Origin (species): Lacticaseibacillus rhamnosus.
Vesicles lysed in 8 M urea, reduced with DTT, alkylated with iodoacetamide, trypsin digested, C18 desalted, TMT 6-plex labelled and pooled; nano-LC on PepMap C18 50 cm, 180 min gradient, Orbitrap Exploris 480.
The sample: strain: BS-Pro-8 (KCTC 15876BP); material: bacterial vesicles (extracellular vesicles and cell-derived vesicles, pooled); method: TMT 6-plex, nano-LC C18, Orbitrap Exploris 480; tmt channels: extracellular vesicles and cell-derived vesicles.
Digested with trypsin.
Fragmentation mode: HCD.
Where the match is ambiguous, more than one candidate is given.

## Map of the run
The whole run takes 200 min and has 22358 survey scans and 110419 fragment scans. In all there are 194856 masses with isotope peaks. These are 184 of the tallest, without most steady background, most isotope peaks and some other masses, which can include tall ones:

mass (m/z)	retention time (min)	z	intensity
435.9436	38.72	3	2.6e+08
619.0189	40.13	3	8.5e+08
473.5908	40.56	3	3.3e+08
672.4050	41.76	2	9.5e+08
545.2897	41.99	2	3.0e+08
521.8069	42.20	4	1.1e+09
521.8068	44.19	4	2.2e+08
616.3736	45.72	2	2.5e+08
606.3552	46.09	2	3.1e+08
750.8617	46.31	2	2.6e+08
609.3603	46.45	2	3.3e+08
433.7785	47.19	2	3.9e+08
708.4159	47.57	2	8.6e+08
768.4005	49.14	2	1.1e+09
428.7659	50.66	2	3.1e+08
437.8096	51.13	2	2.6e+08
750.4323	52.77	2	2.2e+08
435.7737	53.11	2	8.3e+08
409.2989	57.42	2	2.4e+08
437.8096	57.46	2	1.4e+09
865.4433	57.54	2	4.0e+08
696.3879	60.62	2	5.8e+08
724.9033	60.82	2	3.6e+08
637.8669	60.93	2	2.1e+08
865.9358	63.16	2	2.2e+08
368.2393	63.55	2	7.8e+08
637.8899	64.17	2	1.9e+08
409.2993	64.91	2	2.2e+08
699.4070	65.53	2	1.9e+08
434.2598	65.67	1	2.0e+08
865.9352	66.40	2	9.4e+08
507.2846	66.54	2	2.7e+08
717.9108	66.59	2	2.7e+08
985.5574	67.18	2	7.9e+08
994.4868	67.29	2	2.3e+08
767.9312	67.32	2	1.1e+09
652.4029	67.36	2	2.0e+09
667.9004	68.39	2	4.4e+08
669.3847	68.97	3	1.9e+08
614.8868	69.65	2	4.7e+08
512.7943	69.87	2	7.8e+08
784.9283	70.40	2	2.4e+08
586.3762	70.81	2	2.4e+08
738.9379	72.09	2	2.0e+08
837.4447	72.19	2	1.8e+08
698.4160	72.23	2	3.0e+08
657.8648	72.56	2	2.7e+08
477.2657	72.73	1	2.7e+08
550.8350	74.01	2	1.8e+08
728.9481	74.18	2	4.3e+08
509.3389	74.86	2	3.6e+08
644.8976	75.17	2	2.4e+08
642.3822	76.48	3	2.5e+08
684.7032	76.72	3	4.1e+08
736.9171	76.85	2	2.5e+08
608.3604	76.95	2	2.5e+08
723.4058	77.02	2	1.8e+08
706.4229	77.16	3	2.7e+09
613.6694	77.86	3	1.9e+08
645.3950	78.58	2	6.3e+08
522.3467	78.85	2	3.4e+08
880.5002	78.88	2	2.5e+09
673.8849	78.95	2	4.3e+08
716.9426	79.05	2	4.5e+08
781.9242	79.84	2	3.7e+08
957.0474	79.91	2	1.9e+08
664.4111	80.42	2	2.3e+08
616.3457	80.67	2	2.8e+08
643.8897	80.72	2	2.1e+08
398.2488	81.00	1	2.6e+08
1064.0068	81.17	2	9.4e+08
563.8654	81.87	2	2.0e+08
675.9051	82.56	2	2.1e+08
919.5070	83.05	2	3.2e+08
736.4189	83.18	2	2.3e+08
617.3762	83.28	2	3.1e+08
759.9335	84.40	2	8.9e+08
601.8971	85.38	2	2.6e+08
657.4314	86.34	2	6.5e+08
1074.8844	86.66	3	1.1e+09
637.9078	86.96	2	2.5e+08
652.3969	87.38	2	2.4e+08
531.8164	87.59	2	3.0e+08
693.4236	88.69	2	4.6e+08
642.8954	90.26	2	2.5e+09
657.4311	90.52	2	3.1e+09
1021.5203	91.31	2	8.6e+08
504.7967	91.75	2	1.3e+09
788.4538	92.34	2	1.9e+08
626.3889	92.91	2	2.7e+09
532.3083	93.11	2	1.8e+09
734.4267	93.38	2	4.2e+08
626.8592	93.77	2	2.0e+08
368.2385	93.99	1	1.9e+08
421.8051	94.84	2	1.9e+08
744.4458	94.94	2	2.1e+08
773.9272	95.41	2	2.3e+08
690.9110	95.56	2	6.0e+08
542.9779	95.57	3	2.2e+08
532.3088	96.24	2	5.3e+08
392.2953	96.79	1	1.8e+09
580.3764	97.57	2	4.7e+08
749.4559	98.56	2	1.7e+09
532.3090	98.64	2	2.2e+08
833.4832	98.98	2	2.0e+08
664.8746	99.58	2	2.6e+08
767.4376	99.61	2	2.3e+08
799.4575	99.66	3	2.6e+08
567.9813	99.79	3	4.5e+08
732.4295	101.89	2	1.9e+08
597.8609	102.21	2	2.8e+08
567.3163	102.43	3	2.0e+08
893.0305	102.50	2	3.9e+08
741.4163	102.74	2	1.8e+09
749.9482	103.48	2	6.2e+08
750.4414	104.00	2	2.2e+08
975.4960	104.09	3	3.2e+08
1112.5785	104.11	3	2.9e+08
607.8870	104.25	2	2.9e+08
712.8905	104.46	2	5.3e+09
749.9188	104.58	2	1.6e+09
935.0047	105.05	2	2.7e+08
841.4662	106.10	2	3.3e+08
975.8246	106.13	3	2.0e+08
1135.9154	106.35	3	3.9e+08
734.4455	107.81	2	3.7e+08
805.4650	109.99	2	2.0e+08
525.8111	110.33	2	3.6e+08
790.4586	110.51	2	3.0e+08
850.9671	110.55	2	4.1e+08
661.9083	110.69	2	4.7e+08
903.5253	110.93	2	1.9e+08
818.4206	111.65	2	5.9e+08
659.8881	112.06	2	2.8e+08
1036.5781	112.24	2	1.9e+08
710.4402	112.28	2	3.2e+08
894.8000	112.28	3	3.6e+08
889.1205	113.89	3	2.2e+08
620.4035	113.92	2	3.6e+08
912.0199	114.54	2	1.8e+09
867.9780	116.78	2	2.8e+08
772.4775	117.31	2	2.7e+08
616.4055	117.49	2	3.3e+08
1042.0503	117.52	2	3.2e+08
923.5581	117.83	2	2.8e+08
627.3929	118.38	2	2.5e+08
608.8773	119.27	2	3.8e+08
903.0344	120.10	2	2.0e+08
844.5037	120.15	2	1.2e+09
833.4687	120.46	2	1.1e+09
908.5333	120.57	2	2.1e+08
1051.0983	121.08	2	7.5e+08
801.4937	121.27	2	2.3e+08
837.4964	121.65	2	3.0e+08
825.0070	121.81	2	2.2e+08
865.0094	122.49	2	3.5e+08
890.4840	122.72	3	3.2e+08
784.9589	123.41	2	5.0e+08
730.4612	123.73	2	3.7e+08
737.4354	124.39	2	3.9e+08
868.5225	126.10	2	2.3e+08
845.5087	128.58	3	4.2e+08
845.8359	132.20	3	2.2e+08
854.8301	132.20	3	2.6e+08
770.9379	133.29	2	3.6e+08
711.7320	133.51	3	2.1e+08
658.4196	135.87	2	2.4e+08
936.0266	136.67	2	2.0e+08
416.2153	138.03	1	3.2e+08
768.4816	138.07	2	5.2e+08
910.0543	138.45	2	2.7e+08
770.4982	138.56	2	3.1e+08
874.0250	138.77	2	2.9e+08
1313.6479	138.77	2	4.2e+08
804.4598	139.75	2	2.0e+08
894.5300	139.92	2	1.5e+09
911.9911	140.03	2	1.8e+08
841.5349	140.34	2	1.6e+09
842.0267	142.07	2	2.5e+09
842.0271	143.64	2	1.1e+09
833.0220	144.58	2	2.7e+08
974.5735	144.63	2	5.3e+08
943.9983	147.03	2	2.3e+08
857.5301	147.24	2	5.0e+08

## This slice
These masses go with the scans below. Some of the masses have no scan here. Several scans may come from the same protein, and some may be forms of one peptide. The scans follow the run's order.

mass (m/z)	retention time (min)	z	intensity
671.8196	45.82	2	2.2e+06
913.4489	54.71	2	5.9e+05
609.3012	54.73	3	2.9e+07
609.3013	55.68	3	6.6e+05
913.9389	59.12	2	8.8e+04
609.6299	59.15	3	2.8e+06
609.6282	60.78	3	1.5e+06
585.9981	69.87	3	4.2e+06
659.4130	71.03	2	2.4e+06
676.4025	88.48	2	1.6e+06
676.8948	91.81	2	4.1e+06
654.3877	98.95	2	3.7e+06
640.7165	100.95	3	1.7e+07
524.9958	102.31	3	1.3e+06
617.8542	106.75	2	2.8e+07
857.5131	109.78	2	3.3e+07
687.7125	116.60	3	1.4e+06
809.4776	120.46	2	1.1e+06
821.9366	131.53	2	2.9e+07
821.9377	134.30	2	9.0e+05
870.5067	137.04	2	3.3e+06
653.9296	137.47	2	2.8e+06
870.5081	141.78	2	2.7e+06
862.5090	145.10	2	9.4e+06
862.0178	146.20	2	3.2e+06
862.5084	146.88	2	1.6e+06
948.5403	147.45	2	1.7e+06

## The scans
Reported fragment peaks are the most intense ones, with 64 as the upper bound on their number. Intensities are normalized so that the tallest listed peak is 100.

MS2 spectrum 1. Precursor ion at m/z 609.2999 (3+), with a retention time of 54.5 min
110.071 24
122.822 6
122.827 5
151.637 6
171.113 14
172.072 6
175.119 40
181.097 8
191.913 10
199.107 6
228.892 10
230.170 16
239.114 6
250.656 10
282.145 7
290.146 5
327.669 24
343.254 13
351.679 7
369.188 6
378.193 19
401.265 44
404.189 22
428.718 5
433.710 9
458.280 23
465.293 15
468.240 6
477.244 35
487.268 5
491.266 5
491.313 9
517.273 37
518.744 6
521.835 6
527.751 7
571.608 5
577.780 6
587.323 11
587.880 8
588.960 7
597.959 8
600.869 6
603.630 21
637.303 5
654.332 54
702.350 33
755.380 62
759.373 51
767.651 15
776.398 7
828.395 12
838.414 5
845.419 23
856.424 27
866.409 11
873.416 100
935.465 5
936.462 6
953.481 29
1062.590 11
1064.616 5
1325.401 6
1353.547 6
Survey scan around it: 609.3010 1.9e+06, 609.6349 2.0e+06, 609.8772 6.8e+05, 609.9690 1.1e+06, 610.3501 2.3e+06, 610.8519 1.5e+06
Call: [+229.1629]-LDEDGNPTTHLNDR (firm, 99%)
Source protein: Glutamine synthetase (glnA, A0A2A5L7B2)
Peak labels:
y1 175.12
y2 290.15
y3 404.19
y4 517.27
y5 654.33
y5(2+) 327.67
y6 755.38
y6(2+) 378.19
y7 856.42
y7(2+) 428.72
y8 953.48
y8(2+) 477.24
b1 343.25
b2 458.28
b3 587.32
b4 702.35
b5 759.37
b6 873.42
y5-NH3 637.30
y6-H2O(2+) 369.19
y7-H2O 838.41
y8-H2O 935.47
y8-NH3 936.46
y8-H2O(2+) 468.24
a6 845.42
p-NH3(3+) 603.63
int(PT-CO) 171.11
int(GN) 172.07
int(PT-H2O) 181.10
int(PT) 199.11
int(TH) 239.11
Imm-H 110.07
intact tag 230.17

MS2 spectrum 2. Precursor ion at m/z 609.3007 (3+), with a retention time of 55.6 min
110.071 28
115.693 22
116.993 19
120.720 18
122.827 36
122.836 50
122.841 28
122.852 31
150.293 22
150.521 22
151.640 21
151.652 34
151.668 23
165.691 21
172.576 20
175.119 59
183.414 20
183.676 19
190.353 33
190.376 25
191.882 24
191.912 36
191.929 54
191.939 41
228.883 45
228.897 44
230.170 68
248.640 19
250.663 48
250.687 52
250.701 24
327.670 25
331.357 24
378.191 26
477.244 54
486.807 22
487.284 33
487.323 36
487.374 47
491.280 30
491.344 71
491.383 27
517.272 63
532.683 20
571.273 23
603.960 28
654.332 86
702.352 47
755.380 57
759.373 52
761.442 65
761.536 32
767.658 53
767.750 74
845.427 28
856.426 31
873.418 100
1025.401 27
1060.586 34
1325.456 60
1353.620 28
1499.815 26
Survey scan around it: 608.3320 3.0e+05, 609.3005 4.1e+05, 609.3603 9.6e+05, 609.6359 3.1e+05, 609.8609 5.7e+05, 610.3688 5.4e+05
The same precursor as scan 1. Shared peaks include scan 1's y1, y4, y5, y5(2+), y6, y6(2+), y7 and y8(2+).
Call: [+229.1629]-LDEDGNPTTHLNDR (firm, 99%)
Source protein: Glutamine synthetase (glnA, A0A2A5L7B2)
Peak labels:
y1 175.12
y4 517.27
y5 654.33
y5(2+) 327.67
y6 755.38
y6(2+) 378.19
y7 856.43
y8(2+) 477.24
b4 702.35
b5 759.37
b6 873.42
a6 845.43
Imm-H 110.07
intact tag 230.17

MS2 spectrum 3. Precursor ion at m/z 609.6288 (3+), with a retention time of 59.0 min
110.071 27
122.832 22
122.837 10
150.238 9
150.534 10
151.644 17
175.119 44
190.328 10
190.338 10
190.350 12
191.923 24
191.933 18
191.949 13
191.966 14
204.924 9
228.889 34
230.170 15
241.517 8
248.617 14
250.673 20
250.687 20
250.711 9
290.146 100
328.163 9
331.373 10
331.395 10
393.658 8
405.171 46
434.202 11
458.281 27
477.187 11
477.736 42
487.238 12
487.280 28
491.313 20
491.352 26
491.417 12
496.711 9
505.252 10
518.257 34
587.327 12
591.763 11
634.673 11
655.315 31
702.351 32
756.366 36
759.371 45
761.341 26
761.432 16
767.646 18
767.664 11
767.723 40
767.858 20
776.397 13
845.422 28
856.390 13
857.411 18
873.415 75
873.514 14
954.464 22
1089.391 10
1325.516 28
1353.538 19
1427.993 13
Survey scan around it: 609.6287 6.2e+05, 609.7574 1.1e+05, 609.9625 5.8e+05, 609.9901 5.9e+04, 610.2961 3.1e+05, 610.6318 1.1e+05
Compared with scan 2, the neutral mass is about 0.98 Da heavier. Shared peaks include scan 2's b4, b5, b6 and y1. Shifted by that mass, divided by the ion's charge: scan 2's y4 to 518.26, y5 to 655.32, y5(2+) to 328.16, y6 to 756.37, y7 to 857.41.
Call: [+229.1629]-LDEDGNPTTHLN[+0.9840]DR (firm, 99%)
Source protein: Glutamine synthetase (glnA, A0A2A5L7B2)
Peak labels:
y1 175.12
y2 290.15
y3 405.17
y4 518.26
y5 655.32
y5(2+) 328.16
y6 756.37
y7 857.41
y8 954.46
y8(2+) 477.74
b2 458.28
b3 587.33
b4 702.35
b5 759.37
b6 873.42
b6-NH3 856.39
a6 845.42
Imm-H 110.07
intact tag 230.17

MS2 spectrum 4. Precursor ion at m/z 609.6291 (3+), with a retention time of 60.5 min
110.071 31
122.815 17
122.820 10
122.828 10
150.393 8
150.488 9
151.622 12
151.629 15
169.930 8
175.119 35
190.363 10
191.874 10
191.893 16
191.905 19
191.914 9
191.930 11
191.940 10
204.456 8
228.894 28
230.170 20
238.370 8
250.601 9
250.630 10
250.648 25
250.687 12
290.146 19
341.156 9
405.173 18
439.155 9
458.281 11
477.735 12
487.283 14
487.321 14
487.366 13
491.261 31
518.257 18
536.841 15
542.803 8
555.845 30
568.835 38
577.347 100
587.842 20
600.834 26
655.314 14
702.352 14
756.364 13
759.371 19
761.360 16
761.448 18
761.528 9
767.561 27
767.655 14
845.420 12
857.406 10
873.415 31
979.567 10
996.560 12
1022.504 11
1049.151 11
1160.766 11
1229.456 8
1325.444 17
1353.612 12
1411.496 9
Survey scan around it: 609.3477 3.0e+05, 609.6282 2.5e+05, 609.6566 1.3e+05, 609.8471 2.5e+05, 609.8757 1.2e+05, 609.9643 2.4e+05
The same precursor as scan 3, but 2 min later. The peaks in common include that scan's y1, y2, y3, y4, y5, y6, y7 and y8(2+).
Call: [+229.1629]-LDEDGNPTTHLN[+0.9840]DR (firm, 99%)
Source protein: Glutamine synthetase (glnA, A0A2A5L7B2)
Peak labels:
y1 175.12
y2 290.15
y3 405.17
y4 518.26
y5 655.31
y6 756.36
y7 857.41
y8(2+) 477.74
b2 458.28
b4 702.35
b5 759.37
b6 873.42
y4-H2O(2+) 250.63
a6 845.42
Imm-H 110.07
intact tag 230.17

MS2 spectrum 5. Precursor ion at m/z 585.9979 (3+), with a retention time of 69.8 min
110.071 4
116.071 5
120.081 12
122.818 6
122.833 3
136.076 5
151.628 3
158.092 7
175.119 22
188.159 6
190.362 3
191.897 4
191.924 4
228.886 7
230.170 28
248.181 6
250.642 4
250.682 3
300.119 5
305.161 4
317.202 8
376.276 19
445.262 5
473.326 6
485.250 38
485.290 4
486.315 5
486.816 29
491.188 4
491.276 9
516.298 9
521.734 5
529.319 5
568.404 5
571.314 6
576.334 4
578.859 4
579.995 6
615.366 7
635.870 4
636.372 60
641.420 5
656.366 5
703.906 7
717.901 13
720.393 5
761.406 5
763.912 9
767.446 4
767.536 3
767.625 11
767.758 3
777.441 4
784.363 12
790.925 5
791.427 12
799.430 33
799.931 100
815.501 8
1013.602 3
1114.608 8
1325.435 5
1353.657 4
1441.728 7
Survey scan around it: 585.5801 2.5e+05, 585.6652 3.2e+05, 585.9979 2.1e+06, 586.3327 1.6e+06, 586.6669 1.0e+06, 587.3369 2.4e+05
Call: [+229.1629]-SQAVK[+229.1629]PSDYFR (firm, 99%)
Source protein: Glycosyltransferase (E6L36_04750, A0A508YUP1)
Peak labels:
y1 175.12
y3 485.25
y6 784.36
y7(2+) 571.31
y9(2+) 656.37
y10(2+) 720.39
b1 317.20
b2 445.26
b3 516.30
b4 615.37
b5(2+) 486.82
b7(2+) 578.86
b8(2+) 636.37
b9(2+) 717.90
y1-NH3 158.09
y2-NH3 305.16
p-H2O(3+) 580.00
int(PSD) 300.12
int(VK[+229.1629]PS) 641.42
Imm-F 120.08
Imm-Y 136.08
intact tag 230.17

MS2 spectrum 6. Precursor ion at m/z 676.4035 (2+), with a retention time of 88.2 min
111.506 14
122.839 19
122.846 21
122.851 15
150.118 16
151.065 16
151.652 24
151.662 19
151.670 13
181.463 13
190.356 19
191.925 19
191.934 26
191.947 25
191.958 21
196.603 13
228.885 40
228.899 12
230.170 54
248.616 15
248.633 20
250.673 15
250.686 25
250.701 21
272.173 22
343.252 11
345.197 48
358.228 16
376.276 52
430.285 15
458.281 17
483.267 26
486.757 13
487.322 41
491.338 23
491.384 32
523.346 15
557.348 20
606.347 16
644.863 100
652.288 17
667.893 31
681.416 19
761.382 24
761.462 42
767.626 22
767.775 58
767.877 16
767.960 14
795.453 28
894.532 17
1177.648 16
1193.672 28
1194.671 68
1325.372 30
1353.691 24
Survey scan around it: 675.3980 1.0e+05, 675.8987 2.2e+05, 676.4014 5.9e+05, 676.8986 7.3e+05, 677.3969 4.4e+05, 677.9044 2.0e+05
Call: [+229.1629]-DIVNGTFK[+229.1629] (firm, 99%)
Source protein: Glycosyltransferase (E6L36_04750, A0A508YUP1)
Peak labels:
y1 376.28
y2 523.35
y4 681.42
y5 795.45
y6 894.53
b1 345.20
b2 458.28
b3 557.35
a2 430.29
p-NH3(2+) 667.89
intact tag 230.17

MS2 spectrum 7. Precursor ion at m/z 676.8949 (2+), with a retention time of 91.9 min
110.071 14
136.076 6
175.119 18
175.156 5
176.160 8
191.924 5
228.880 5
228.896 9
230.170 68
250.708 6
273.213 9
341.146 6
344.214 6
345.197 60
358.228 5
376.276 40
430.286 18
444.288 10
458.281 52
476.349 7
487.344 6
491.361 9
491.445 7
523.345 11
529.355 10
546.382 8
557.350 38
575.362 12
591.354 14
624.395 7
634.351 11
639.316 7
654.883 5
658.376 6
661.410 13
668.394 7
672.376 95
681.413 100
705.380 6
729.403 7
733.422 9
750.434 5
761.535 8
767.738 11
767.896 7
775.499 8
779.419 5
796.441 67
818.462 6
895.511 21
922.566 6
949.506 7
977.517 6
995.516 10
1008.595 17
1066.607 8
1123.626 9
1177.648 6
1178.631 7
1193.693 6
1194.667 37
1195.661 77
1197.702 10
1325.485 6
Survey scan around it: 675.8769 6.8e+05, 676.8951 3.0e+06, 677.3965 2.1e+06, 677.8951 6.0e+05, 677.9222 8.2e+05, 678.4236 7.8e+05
Against scan 6, the neutral mass is about 0.98 Da heavier. Shared peaks include scan 6's b1, b2, b3, y1, y2 and y4. Moved by the same mass: scan 6's y5 to 796.44, y6 to 895.51.
Call: [+229.1629]-DIVN[+0.9840]GTFK[+229.1629] (firm, 99%)
Source protein: Glycosyltransferase (E6L36_04750, A0A508YUP1)
Peak labels:
y1 376.28
y2 523.35
y3 624.40
y4 681.41
y5 796.44
y6 895.51
y7 1008.60
b1 345.20
b2 458.28
b3 557.35
b4 672.38
b5 729.40
b7 977.52
y5-NH3 779.42
a2 430.29
a3 529.36
intact tag 230.17

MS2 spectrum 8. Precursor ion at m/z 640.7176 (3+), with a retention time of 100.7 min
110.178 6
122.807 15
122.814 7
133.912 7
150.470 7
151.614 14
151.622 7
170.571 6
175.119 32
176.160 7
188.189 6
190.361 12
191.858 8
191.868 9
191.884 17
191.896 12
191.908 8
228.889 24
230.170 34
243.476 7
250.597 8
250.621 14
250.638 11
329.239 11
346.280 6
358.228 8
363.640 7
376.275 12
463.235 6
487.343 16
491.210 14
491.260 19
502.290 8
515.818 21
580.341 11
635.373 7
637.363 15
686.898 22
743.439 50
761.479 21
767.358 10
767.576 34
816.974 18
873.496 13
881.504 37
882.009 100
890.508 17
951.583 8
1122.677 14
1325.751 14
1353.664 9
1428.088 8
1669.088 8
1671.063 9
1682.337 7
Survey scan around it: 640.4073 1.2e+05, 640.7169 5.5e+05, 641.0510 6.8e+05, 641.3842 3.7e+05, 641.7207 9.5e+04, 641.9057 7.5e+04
Call: [+229.1629]-QTVK[+229.1629]DENVLFLR (firm, 99%)
Source protein: Glutamine synthetase (glnA, A0A2A5L7B2)
Peak labels:
y1 175.12
y6 761.48
y7 890.51
b1 358.23
b5(2+) 515.82
b6(2+) 580.34
b7(2+) 637.36
b8(2+) 686.90
b9(2+) 743.44
b10(2+) 816.97
intact tag 230.17

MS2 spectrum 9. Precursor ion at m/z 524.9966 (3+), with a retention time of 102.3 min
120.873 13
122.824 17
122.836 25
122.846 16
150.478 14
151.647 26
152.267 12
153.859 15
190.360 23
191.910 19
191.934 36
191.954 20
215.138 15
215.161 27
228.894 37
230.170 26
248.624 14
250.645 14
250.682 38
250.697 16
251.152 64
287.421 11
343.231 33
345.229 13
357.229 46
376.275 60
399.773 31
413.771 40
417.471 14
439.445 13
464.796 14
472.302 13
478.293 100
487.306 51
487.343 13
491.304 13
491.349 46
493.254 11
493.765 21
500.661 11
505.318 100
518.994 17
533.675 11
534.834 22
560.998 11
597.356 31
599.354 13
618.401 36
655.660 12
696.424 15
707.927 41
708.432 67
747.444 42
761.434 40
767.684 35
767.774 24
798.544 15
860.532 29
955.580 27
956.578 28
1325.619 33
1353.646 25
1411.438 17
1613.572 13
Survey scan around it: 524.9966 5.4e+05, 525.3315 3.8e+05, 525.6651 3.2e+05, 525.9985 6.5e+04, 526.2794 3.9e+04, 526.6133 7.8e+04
Call: [+229.1629]-RDIVLELEK[+229.1629] (firm, 99%)
Source protein: Glutamine synthetase (glnA, A0A2A5L7B2)
Peak labels:
y1 376.28
y2 505.32
y3 618.40
y4 747.44
y5 860.53
b2(2+) 251.15
b4(2+) 357.23
b5(2+) 413.77
b6 955.58
b6(2+) 478.29
b7(2+) 534.83
b8(2+) 599.35
y2-H2O 487.31
b3-NH3 597.36
b4-NH3 696.42
p-H2O(3+) 518.99
intact tag 230.17
b6 13C 956.58

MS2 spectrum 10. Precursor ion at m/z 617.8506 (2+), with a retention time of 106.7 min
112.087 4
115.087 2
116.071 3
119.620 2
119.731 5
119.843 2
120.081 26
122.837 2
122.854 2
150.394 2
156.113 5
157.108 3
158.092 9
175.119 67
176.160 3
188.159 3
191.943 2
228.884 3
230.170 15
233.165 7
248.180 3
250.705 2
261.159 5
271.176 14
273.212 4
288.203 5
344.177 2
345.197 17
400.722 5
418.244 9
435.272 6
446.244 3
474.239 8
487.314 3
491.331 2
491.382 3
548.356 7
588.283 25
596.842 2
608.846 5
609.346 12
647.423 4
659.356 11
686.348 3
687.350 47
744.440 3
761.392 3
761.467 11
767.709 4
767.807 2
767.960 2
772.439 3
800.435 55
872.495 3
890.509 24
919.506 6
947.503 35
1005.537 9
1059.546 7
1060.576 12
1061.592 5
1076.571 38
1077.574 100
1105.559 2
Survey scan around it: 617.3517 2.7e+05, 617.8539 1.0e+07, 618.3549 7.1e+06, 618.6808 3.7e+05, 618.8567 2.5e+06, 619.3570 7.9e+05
Compared with scan 8, this peptide measures about 685.44 Da lighter. The peaks in common include scan 8's y1, y6 and y7.
Call: [+229.1629]-DENVLFLR (good, 90%)
Source protein: Glutamine synthetase (glnA, A0A2A5L7B2)
Peak labels:
y1 175.12
y2 288.20
y3 435.27
y4 548.36
y5 647.42
y6 761.47
y7 890.51
b1 345.20
b2 474.24
b3 588.28
b4 687.35
b5 800.44
b6 947.50
y1-H2O 157.11
y1-NH3 158.09
y2-NH3 271.18
y3-NH3 418.24
y6-NH3 744.44
y7-H2O 872.50
a2 446.24
a4 659.36
a5 772.44
a6 919.51
p-H2O(2+) 608.85
p-NH3(2+) 609.35
int(LF-CO) 233.17
int(LF) 261.16
Imm-R-NH3 112.09
Imm-F 120.08
intact tag 230.17

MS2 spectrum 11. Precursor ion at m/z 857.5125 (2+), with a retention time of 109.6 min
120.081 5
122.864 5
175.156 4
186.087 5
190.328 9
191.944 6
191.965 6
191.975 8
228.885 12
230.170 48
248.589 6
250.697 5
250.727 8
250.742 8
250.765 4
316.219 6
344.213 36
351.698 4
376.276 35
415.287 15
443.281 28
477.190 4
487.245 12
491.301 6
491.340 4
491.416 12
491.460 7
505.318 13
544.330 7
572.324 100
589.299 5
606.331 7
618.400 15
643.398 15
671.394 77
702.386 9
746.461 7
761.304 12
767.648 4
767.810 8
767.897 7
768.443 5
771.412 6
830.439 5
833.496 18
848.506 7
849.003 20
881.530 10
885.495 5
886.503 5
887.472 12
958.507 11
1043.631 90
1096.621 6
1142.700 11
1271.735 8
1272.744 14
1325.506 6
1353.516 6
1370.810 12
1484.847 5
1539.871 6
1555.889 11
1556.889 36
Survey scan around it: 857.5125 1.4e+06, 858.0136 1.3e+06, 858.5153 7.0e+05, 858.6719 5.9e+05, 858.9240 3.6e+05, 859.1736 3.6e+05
Call: [+229.1629]-NVEVPISQLEK[+229.1629] (firm, 99%)
Source protein: Glutamine synthetase (glnA, A0A2A5L7B2)
Peak labels:
y1 376.28
y2 505.32
y3 618.40
y4 746.46
y5 833.50
y7 1043.63
y8 1142.70
y9 1271.74
y10 1370.81
b1 344.21
b2 443.28
b3 572.32
b4 671.39
b5 768.44
b6 881.53
b8 1096.62
a1 316.22
a2 415.29
a3 544.33
a4 643.40
p-H2O(2+) 848.51
p-NH3(2+) 849.00
intact tag 230.17

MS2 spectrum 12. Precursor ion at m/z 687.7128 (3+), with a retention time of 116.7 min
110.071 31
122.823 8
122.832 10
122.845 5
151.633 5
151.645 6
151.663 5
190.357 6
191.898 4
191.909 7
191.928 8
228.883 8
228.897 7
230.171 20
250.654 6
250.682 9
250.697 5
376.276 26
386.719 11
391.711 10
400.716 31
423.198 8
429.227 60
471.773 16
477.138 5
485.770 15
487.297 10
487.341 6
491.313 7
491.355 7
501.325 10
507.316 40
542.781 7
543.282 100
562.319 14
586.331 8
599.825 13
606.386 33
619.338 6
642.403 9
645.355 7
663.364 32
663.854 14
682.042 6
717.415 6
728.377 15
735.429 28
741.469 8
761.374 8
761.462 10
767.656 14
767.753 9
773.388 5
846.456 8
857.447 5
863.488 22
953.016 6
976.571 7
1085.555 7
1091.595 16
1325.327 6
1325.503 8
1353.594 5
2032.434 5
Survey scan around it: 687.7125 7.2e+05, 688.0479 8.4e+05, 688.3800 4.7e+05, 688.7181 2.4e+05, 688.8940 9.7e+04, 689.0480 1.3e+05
Call: [+229.1629]-NAFTHGIDIQEVMK[+229.1629] (firm, 99%)
Source protein: Glycosyltransferase (E6L36_04750, A0A508YUP1)
Peak labels:
y1 376.28
y2 507.32
y3 606.39
y4 735.43
y5 863.49
y6 976.57
y7 1091.60
b3 562.32
b4 663.36
b5(2+) 400.72
b6 857.45
b6(2+) 429.23
b7(2+) 485.77
b8 1085.56
b8(2+) 543.28
b9(2+) 599.83
b10(2+) 663.85
b11(2+) 728.38
y4-H2O 717.42
y5-NH3 846.46
b4-H2O 645.36
b5-H2O(2+) 391.71
p-NH3(3+) 682.04
int(HGID) 423.20
Imm-H 110.07
intact tag 230.17

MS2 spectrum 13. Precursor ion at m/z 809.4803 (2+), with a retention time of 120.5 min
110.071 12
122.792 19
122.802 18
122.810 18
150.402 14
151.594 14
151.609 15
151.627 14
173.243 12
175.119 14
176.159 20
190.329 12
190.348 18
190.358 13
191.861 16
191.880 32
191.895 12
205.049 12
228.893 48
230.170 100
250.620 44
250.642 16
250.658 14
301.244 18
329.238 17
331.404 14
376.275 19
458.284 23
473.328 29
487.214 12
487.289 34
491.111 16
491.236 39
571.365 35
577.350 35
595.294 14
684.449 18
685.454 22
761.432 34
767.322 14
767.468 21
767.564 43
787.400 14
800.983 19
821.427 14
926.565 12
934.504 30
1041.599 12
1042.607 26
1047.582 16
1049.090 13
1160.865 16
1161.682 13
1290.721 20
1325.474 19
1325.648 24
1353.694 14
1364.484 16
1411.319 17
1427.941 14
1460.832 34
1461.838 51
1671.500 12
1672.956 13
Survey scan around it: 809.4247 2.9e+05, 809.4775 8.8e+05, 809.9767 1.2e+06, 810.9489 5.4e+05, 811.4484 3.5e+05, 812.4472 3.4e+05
Call: [+229.1629]-VELILEDSNK[+229.1629] (firm, 99%)
Source protein: Glycosyltransferase (E6L36_04750, A0A508YUP1)
Peak labels:
y1 376.28
y3 577.35
y5 821.43
y6 934.50
y7 1047.58
b1 329.24
b2 458.28
b3 571.37
b4 684.45
b7 1041.60
a1 301.24
intact tag 230.17

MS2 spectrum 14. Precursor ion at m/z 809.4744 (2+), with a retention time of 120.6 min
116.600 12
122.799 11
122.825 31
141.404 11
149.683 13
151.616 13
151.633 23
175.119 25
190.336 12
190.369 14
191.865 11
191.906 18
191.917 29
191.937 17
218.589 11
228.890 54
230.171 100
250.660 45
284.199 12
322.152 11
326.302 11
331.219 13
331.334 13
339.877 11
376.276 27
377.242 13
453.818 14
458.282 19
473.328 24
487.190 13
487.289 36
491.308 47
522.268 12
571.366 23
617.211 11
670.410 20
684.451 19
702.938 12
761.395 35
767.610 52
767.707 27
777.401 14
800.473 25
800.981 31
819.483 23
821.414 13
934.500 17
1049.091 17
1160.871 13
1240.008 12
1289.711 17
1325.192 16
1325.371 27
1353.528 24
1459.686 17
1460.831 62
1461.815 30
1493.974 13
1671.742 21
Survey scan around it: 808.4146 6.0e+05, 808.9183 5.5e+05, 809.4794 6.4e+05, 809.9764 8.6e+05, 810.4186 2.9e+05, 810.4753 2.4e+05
The same precursor as scan 13 and at about the same time. Shared peaks include scan 13's b2, b3, b4, y1, y5 and y6.
Call: [+229.1629]-VELILEDSNK[+229.1629] (good, 90%)
Source protein: Glycosyltransferase (E6L36_04750, A0A508YUP1)
Peak labels:
y1 376.28
y5 821.41
y6 934.50
y9 1289.71
b2 458.28
b3 571.37
b4 684.45
p-H2O(2+) 800.47
intact tag 230.17
p-H2O(2+) 13C 800.98

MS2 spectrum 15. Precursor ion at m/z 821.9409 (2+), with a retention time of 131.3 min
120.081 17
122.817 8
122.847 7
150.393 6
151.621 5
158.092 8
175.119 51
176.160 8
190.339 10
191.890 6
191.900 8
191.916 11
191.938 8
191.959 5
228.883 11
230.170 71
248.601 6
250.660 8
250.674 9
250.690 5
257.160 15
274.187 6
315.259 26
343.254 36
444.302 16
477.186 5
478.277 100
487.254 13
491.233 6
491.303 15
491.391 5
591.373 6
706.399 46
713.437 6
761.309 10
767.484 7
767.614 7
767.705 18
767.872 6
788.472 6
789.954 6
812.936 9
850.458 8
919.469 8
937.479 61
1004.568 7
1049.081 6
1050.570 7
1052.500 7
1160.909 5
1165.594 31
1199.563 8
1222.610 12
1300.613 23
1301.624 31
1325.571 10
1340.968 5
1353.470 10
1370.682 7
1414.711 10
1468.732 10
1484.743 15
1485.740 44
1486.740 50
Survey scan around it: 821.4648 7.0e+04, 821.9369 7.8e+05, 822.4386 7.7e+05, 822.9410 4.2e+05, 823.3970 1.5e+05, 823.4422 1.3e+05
Call: [+229.1629]-ITFDGSSIDGFVR (firm, 99%)
Source protein: Glutamine synthetase (glnA, A0A2A5L7B2)
Peak labels:
y1 175.12
y2 274.19
y4 478.28
y10 1052.50
y11 1199.56
y12 1300.61
b1 343.25
b2 444.30
b3 591.37
b4 706.40
b6 850.46
b7 937.48
b8 1050.57
b9 1165.59
b10 1222.61
b12 1468.73
y1-NH3 158.09
y2-NH3 257.16
b7-H2O 919.47
a1 315.26
p-H2O(2+) 812.94
Imm-F 120.08
intact tag 230.17
y12 13C 1301.62

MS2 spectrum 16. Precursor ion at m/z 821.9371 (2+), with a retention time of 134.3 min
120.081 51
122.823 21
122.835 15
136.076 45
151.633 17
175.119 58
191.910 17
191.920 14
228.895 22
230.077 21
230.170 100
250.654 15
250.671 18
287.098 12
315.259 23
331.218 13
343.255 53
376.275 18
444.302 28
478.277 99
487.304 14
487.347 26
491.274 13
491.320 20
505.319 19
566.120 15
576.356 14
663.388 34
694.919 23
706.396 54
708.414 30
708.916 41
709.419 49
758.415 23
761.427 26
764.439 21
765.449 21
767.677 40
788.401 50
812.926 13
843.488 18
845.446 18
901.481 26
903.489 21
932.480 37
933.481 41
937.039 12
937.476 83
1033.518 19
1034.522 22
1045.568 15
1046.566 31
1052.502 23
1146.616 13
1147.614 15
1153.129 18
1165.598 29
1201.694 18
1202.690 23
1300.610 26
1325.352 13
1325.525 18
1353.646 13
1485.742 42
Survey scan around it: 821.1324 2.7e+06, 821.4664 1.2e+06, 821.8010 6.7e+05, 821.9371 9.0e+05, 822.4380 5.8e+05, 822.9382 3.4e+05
The same precursor as scan 15, but 3 min later. The peaks in common include scan 15's b2, b4, b7, b9, y1, y4, y10 and y12.
Call: [+229.1629]-ITFDGSSIDGFVR (firm, 99%)
Source protein: Glutamine synthetase (glnA, A0A2A5L7B2)
Peak labels:
y1 175.12
y4 478.28
y10 1052.50
y12 1300.61
b1 343.26
b2 444.30
b4 706.40
b7 937.48
b9 1165.60
a1 315.26
p-H2O(2+) 812.93
Imm-F 120.08
intact tag 230.17

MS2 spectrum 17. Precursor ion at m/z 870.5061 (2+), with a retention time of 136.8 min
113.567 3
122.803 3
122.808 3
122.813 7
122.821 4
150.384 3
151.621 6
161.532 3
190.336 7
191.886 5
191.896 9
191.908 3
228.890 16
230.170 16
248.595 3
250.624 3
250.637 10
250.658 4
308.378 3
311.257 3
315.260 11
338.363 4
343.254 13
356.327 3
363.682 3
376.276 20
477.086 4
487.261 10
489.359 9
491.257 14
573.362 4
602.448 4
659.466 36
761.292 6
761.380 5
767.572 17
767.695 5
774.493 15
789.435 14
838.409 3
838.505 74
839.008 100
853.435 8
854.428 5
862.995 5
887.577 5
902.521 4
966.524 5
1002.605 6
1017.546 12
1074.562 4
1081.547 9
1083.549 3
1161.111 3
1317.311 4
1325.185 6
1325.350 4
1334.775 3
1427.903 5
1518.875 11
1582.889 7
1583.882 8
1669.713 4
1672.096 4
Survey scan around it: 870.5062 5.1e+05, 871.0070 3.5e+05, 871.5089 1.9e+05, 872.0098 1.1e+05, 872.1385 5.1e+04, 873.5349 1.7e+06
Call: [+229.1629]-LM[+15.9949]FTDIN[+0.9840]GIIK[+229.1629] (firm, 99%)
Source protein: Glutamine synthetase (glnA, A0A2A5L7B2)
Peak labels:
y1 376.28
y2 489.36
y3 602.45
y4 659.47
y5 774.49
y6 887.58
y7 1002.61
b1 343.25
b5 853.44
b6 966.52
b7 1081.55
b3-CH4SO 573.36
b5-CH4SO 789.44
b6-CH4SO 902.52
b7-CH4SO 1017.55
b8-CH4SO 1074.56
a1 315.26
p-CH4SO(2+) 838.51
intact tag 230.17
p-CH4SO(2+) 13C 839.01

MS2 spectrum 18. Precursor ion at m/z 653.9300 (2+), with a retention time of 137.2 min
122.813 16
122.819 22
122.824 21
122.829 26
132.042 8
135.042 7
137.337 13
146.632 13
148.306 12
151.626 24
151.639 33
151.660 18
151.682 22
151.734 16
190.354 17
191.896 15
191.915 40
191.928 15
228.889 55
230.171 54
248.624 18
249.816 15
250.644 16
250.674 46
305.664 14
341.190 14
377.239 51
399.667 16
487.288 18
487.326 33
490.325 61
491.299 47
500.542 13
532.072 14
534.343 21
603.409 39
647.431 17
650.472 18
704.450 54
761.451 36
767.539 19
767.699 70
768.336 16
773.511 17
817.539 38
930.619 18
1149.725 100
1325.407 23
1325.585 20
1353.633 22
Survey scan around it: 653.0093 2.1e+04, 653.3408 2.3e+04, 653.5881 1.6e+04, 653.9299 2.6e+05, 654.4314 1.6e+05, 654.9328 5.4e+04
Call: [+229.1629]-FLIGLTGK[+229.1629] (firm, 99%)
Source protein: Glycosyltransferase (E6L36_04750, A0A508YUP1)
Peak labels:
y3 534.34
y4 647.43
y5 704.45
y6 817.54
y7 930.62
b1 377.24
b2 490.33
b3 603.41
b5 773.51
intact tag 230.17

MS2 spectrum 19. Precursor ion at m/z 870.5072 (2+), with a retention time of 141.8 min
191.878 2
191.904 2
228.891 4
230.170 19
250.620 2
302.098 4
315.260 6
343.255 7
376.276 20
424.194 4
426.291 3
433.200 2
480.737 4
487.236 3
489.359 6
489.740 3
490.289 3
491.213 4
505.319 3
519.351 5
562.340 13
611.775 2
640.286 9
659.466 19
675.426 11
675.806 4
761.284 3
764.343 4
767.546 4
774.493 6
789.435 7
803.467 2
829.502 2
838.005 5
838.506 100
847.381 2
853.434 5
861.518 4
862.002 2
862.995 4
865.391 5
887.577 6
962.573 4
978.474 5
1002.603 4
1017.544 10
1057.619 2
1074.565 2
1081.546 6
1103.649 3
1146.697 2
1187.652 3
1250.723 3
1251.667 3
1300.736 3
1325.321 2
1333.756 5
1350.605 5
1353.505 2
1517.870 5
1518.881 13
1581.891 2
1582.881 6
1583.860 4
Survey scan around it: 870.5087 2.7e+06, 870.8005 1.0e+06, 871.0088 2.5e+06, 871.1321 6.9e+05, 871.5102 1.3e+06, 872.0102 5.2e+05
Same precursor as scan 17, but 5 min later. The peaks in common include that scan's b5, b7, y1, y2, y4, y5, y6 and y7.
Call: [+229.1629]-LM[+15.9949]FTDIN[+0.9840]GIIK[+229.1629] (firm, 99%)
Source protein: Glutamine synthetase (glnA, A0A2A5L7B2)
Peak labels:
y1 376.28
y2 489.36
y4 659.47
y5 774.49
y6 887.58
y7 1002.60
y8 1103.65
y9 1250.72
b1 343.26
b2 490.29
b5 853.43
b7 1081.55
y10-CH4SO 1333.76
b2-CH4SO 426.29
b5-CH4SO 789.44
b7-CH4SO 1017.54
b8-CH4SO 1074.57
b9-CH4SO 1187.65
b10-CH4SO 1300.74
a1 315.26
p-CH4SO(2+) 838.51
intact tag 230.17

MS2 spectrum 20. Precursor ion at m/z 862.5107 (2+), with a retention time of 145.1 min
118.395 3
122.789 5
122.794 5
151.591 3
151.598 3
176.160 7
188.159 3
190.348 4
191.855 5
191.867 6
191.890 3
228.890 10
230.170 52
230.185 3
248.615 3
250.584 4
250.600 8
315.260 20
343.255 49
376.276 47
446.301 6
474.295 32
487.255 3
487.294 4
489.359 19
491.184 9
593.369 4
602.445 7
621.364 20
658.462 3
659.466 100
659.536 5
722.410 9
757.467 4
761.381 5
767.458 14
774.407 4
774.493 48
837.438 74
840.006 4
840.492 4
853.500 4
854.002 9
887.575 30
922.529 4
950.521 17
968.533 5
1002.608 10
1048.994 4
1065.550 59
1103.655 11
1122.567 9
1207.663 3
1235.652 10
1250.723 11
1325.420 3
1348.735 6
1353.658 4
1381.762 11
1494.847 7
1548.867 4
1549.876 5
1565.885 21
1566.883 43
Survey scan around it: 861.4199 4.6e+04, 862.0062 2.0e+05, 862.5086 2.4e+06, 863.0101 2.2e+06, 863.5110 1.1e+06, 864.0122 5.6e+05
Compared with scan 17, this peptide measures about 15.99 Da lighter. Recurring here: scan 17's b1, y1, y2, y3, y4, y5, y6 and y7. Shifted by that mass: scan 17's b5 to 837.44, b6 to 950.52, b7 to 1065.55.
Call: [+229.1629]-LMFTDIN[+0.9840]GIIK[+229.1629] (firm, 99%)
Source protein: Glutamine synthetase (glnA, A0A2A5L7B2)
Peak labels:
y1 376.28
y2 489.36
y3 602.45
y4 659.47
y5 774.49
y6 887.58
y7 1002.61
y8 1103.66
y9 1250.72
y10 1381.76
b1 343.26
b2 474.30
b3 621.36
b4 722.41
b5 837.44
b6 950.52
b7 1065.55
b8 1122.57
b9 1235.65
b10 1348.74
y5-NH3 757.47
a1 315.26
a2 446.30
a3 593.37
a6 922.53
a9 1207.66
p-H2O(2+) 853.50
p-NH3(2+) 854.00
intact tag 230.17

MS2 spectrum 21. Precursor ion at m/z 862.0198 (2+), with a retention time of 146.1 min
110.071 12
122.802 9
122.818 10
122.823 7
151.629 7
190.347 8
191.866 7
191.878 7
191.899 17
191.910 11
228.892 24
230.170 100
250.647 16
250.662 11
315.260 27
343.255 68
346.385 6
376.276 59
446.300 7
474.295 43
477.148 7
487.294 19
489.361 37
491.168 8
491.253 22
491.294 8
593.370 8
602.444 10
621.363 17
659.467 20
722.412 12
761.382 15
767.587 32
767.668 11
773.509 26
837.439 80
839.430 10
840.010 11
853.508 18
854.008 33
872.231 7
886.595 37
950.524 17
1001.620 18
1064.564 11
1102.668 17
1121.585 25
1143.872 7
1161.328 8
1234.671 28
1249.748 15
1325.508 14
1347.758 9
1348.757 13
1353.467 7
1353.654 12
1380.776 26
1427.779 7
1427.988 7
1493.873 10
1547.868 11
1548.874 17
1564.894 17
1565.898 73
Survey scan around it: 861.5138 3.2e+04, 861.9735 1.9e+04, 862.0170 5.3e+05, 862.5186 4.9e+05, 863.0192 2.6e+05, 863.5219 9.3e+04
Against scan 20, the neutral mass is about 0.98 Da lighter. The peaks in common include that scan's b3, b4, b5, b6, y1, y2, y3 and y4. Shifted by that mass: scan 20's b7 to 1064.56, b8 to 1121.59, b9 to 1234.67, b10 to 1347.76, y5 to 773.51.
Call: [+229.1629]-LMFTDINGIIK[+229.1629] (firm, 99%)
Source protein: Glutamine synthetase (glnA, A0A2A5L7B2)
Peak labels:
y1 376.28
y2 489.36
y3 602.44
y4 659.47
y5 773.51
y6 886.60
y7 1001.62
y8 1102.67
y9 1249.75
y10 1380.78
b1 343.26
b2 474.30
b3 621.36
b4 722.41
b5 837.44
b6 950.52
b7 1064.56
b8 1121.59
b9 1234.67
b10 1347.76
a1 315.26
a2 446.30
a3 593.37
p-NH3(2+) 853.51
intact tag 230.17
p-NH3(2+) 13C 854.01
b10 13C 1348.76

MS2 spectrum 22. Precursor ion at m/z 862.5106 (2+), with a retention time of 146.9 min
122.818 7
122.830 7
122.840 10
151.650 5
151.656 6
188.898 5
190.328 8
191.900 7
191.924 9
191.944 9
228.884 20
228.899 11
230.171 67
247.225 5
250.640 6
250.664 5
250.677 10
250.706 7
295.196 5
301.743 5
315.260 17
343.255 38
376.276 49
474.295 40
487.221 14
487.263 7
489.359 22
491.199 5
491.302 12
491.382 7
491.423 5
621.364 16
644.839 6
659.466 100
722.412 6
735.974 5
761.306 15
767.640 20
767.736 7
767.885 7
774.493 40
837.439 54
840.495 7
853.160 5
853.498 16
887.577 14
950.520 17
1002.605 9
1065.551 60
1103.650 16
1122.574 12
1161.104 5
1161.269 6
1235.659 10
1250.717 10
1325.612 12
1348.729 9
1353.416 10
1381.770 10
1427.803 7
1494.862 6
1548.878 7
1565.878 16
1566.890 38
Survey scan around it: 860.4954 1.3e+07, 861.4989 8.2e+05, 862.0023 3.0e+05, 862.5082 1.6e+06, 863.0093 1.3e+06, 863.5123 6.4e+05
The same precursor as scan 20, but 2 min later. Recurring here: scan 20's y2, y4, y5, y6, y7, y8, y9 and y10.
Call: [+229.1629]-LMFTDIN[+0.9840]GIIK[+229.1629] (firm, 99%)
Source protein: Glutamine synthetase (glnA, A0A2A5L7B2)
Peak labels:
y1 376.28
y2 489.36
y4 659.47
y5 774.49
y6 887.58
y7 1002.61
y8 1103.65
y9 1250.72
y10 1381.77
b1 343.26
b2 474.30
b3 621.36
b4 722.41
b5 837.44
b6 950.52
b7 1065.55
b8 1122.57
b9 1235.66
b10 1348.73
a1 315.26
p-H2O(2+) 853.50
intact tag 230.17

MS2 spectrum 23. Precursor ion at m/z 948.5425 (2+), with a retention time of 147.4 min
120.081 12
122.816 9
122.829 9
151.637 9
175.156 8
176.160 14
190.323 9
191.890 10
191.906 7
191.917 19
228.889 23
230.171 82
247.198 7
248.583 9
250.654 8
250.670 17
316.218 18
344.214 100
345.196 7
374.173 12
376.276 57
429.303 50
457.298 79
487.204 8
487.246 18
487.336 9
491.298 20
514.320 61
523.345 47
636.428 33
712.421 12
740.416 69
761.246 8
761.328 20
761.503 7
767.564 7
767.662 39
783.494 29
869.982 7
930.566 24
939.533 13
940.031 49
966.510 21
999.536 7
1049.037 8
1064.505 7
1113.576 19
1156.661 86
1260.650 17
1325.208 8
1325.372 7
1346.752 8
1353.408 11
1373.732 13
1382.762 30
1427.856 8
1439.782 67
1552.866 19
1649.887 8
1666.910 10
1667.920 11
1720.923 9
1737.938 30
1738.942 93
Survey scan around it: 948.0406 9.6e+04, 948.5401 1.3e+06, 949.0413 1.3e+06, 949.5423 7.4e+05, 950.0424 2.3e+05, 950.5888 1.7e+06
Call: [+229.1629]-NIGPEPEFFLFK[+229.1629] (firm, 99%)
Source protein: Glutamine synthetase (glnA, A0A2A5L7B2)
Peak labels:
y1 376.28
y2 523.35
y3 636.43
y4 783.49
y5 930.57
y7 1156.66
y9 1382.76
y10 1439.78
y11 1552.87
b1 344.21
b2 457.30
b3 514.32
b5 740.42
b7 966.51
b8 1113.58
b9 1260.65
b10 1373.73
a1 316.22
a2 429.30
a5 712.42
p-H2O(2+) 939.53
p-NH3(2+) 940.03
int(PEF) 374.17
Imm-F 120.08
intact tag 230.17

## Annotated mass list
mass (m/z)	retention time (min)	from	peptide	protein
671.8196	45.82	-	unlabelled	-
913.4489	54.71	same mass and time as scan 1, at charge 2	[+229.1629]-LDEDGNPTTHLNDR	glnA
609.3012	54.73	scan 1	[+229.1629]-LDEDGNPTTHLNDR	glnA
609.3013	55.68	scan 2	[+229.1629]-LDEDGNPTTHLNDR	glnA
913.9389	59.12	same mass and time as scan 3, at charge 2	[+229.1629]-LDEDGNPTTHLN[+0.9840]DR	glnA
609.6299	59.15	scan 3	[+229.1629]-LDEDGNPTTHLN[+0.9840]DR	glnA
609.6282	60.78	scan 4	[+229.1629]-LDEDGNPTTHLN[+0.9840]DR	glnA
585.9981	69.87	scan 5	[+229.1629]-SQAVK[+229.1629]PSDYFR	Glycosyltransferase (A0A508YUP1)
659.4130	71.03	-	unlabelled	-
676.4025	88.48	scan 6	[+229.1629]-DIVNGTFK[+229.1629]	Glycosyltransferase (A0A508YUP1)
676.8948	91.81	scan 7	[+229.1629]-DIVN[+0.9840]GTFK[+229.1629]	Glycosyltransferase (A0A508YUP1)
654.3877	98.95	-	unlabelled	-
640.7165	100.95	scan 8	[+229.1629]-QTVK[+229.1629]DENVLFLR	glnA
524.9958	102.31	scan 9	[+229.1629]-RDIVLELEK[+229.1629]	glnA
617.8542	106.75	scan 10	[+229.1629]-DENVLFLR	glnA
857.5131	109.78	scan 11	[+229.1629]-NVEVPISQLEK[+229.1629]	glnA
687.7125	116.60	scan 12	[+229.1629]-NAFTHGIDIQEVMK[+229.1629]	Glycosyltransferase (A0A508YUP1)
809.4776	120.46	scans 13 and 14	[+229.1629]-VELILEDSNK[+229.1629]	Glycosyltransferase (A0A508YUP1)
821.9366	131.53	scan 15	[+229.1629]-ITFDGSSIDGFVR	glnA
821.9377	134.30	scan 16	[+229.1629]-ITFDGSSIDGFVR	glnA
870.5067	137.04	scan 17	[+229.1629]-LM[+15.9949]FTDIN[+0.9840]GIIK[+229.1629]	glnA
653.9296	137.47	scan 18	[+229.1629]-FLIGLTGK[+229.1629]	Glycosyltransferase (A0A508YUP1)
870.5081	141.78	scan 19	[+229.1629]-LM[+15.9949]FTDIN[+0.9840]GIIK[+229.1629]	glnA
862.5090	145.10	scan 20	[+229.1629]-LMFTDIN[+0.9840]GIIK[+229.1629]	glnA
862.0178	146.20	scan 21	[+229.1629]-LMFTDINGIIK[+229.1629]	glnA
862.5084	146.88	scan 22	[+229.1629]-LMFTDIN[+0.9840]GIIK[+229.1629]	glnA
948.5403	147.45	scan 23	[+229.1629]-NIGPEPEFFLFK[+229.1629]	glnA

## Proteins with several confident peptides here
- Scans 1, 2, 3, 4, 8, 9, 10, 11, 15, 16, 17, 19, 20, 21, 22 and 23: 8 peptides of Glutamine synthetase (glnA, A0A2A5L7B2). These scans cover residues 13-46, 52-64, 130-155 and 172-180 of its 446 residues.
- Scans 5, 6, 7, 12, 13, 14 and 18: 5 peptides of Glycosyltransferase (E6L36_04750, A0A508YUP1). These scans cover residues 5-14, 114-132, 313-320 and 359-372 of its 495 residues.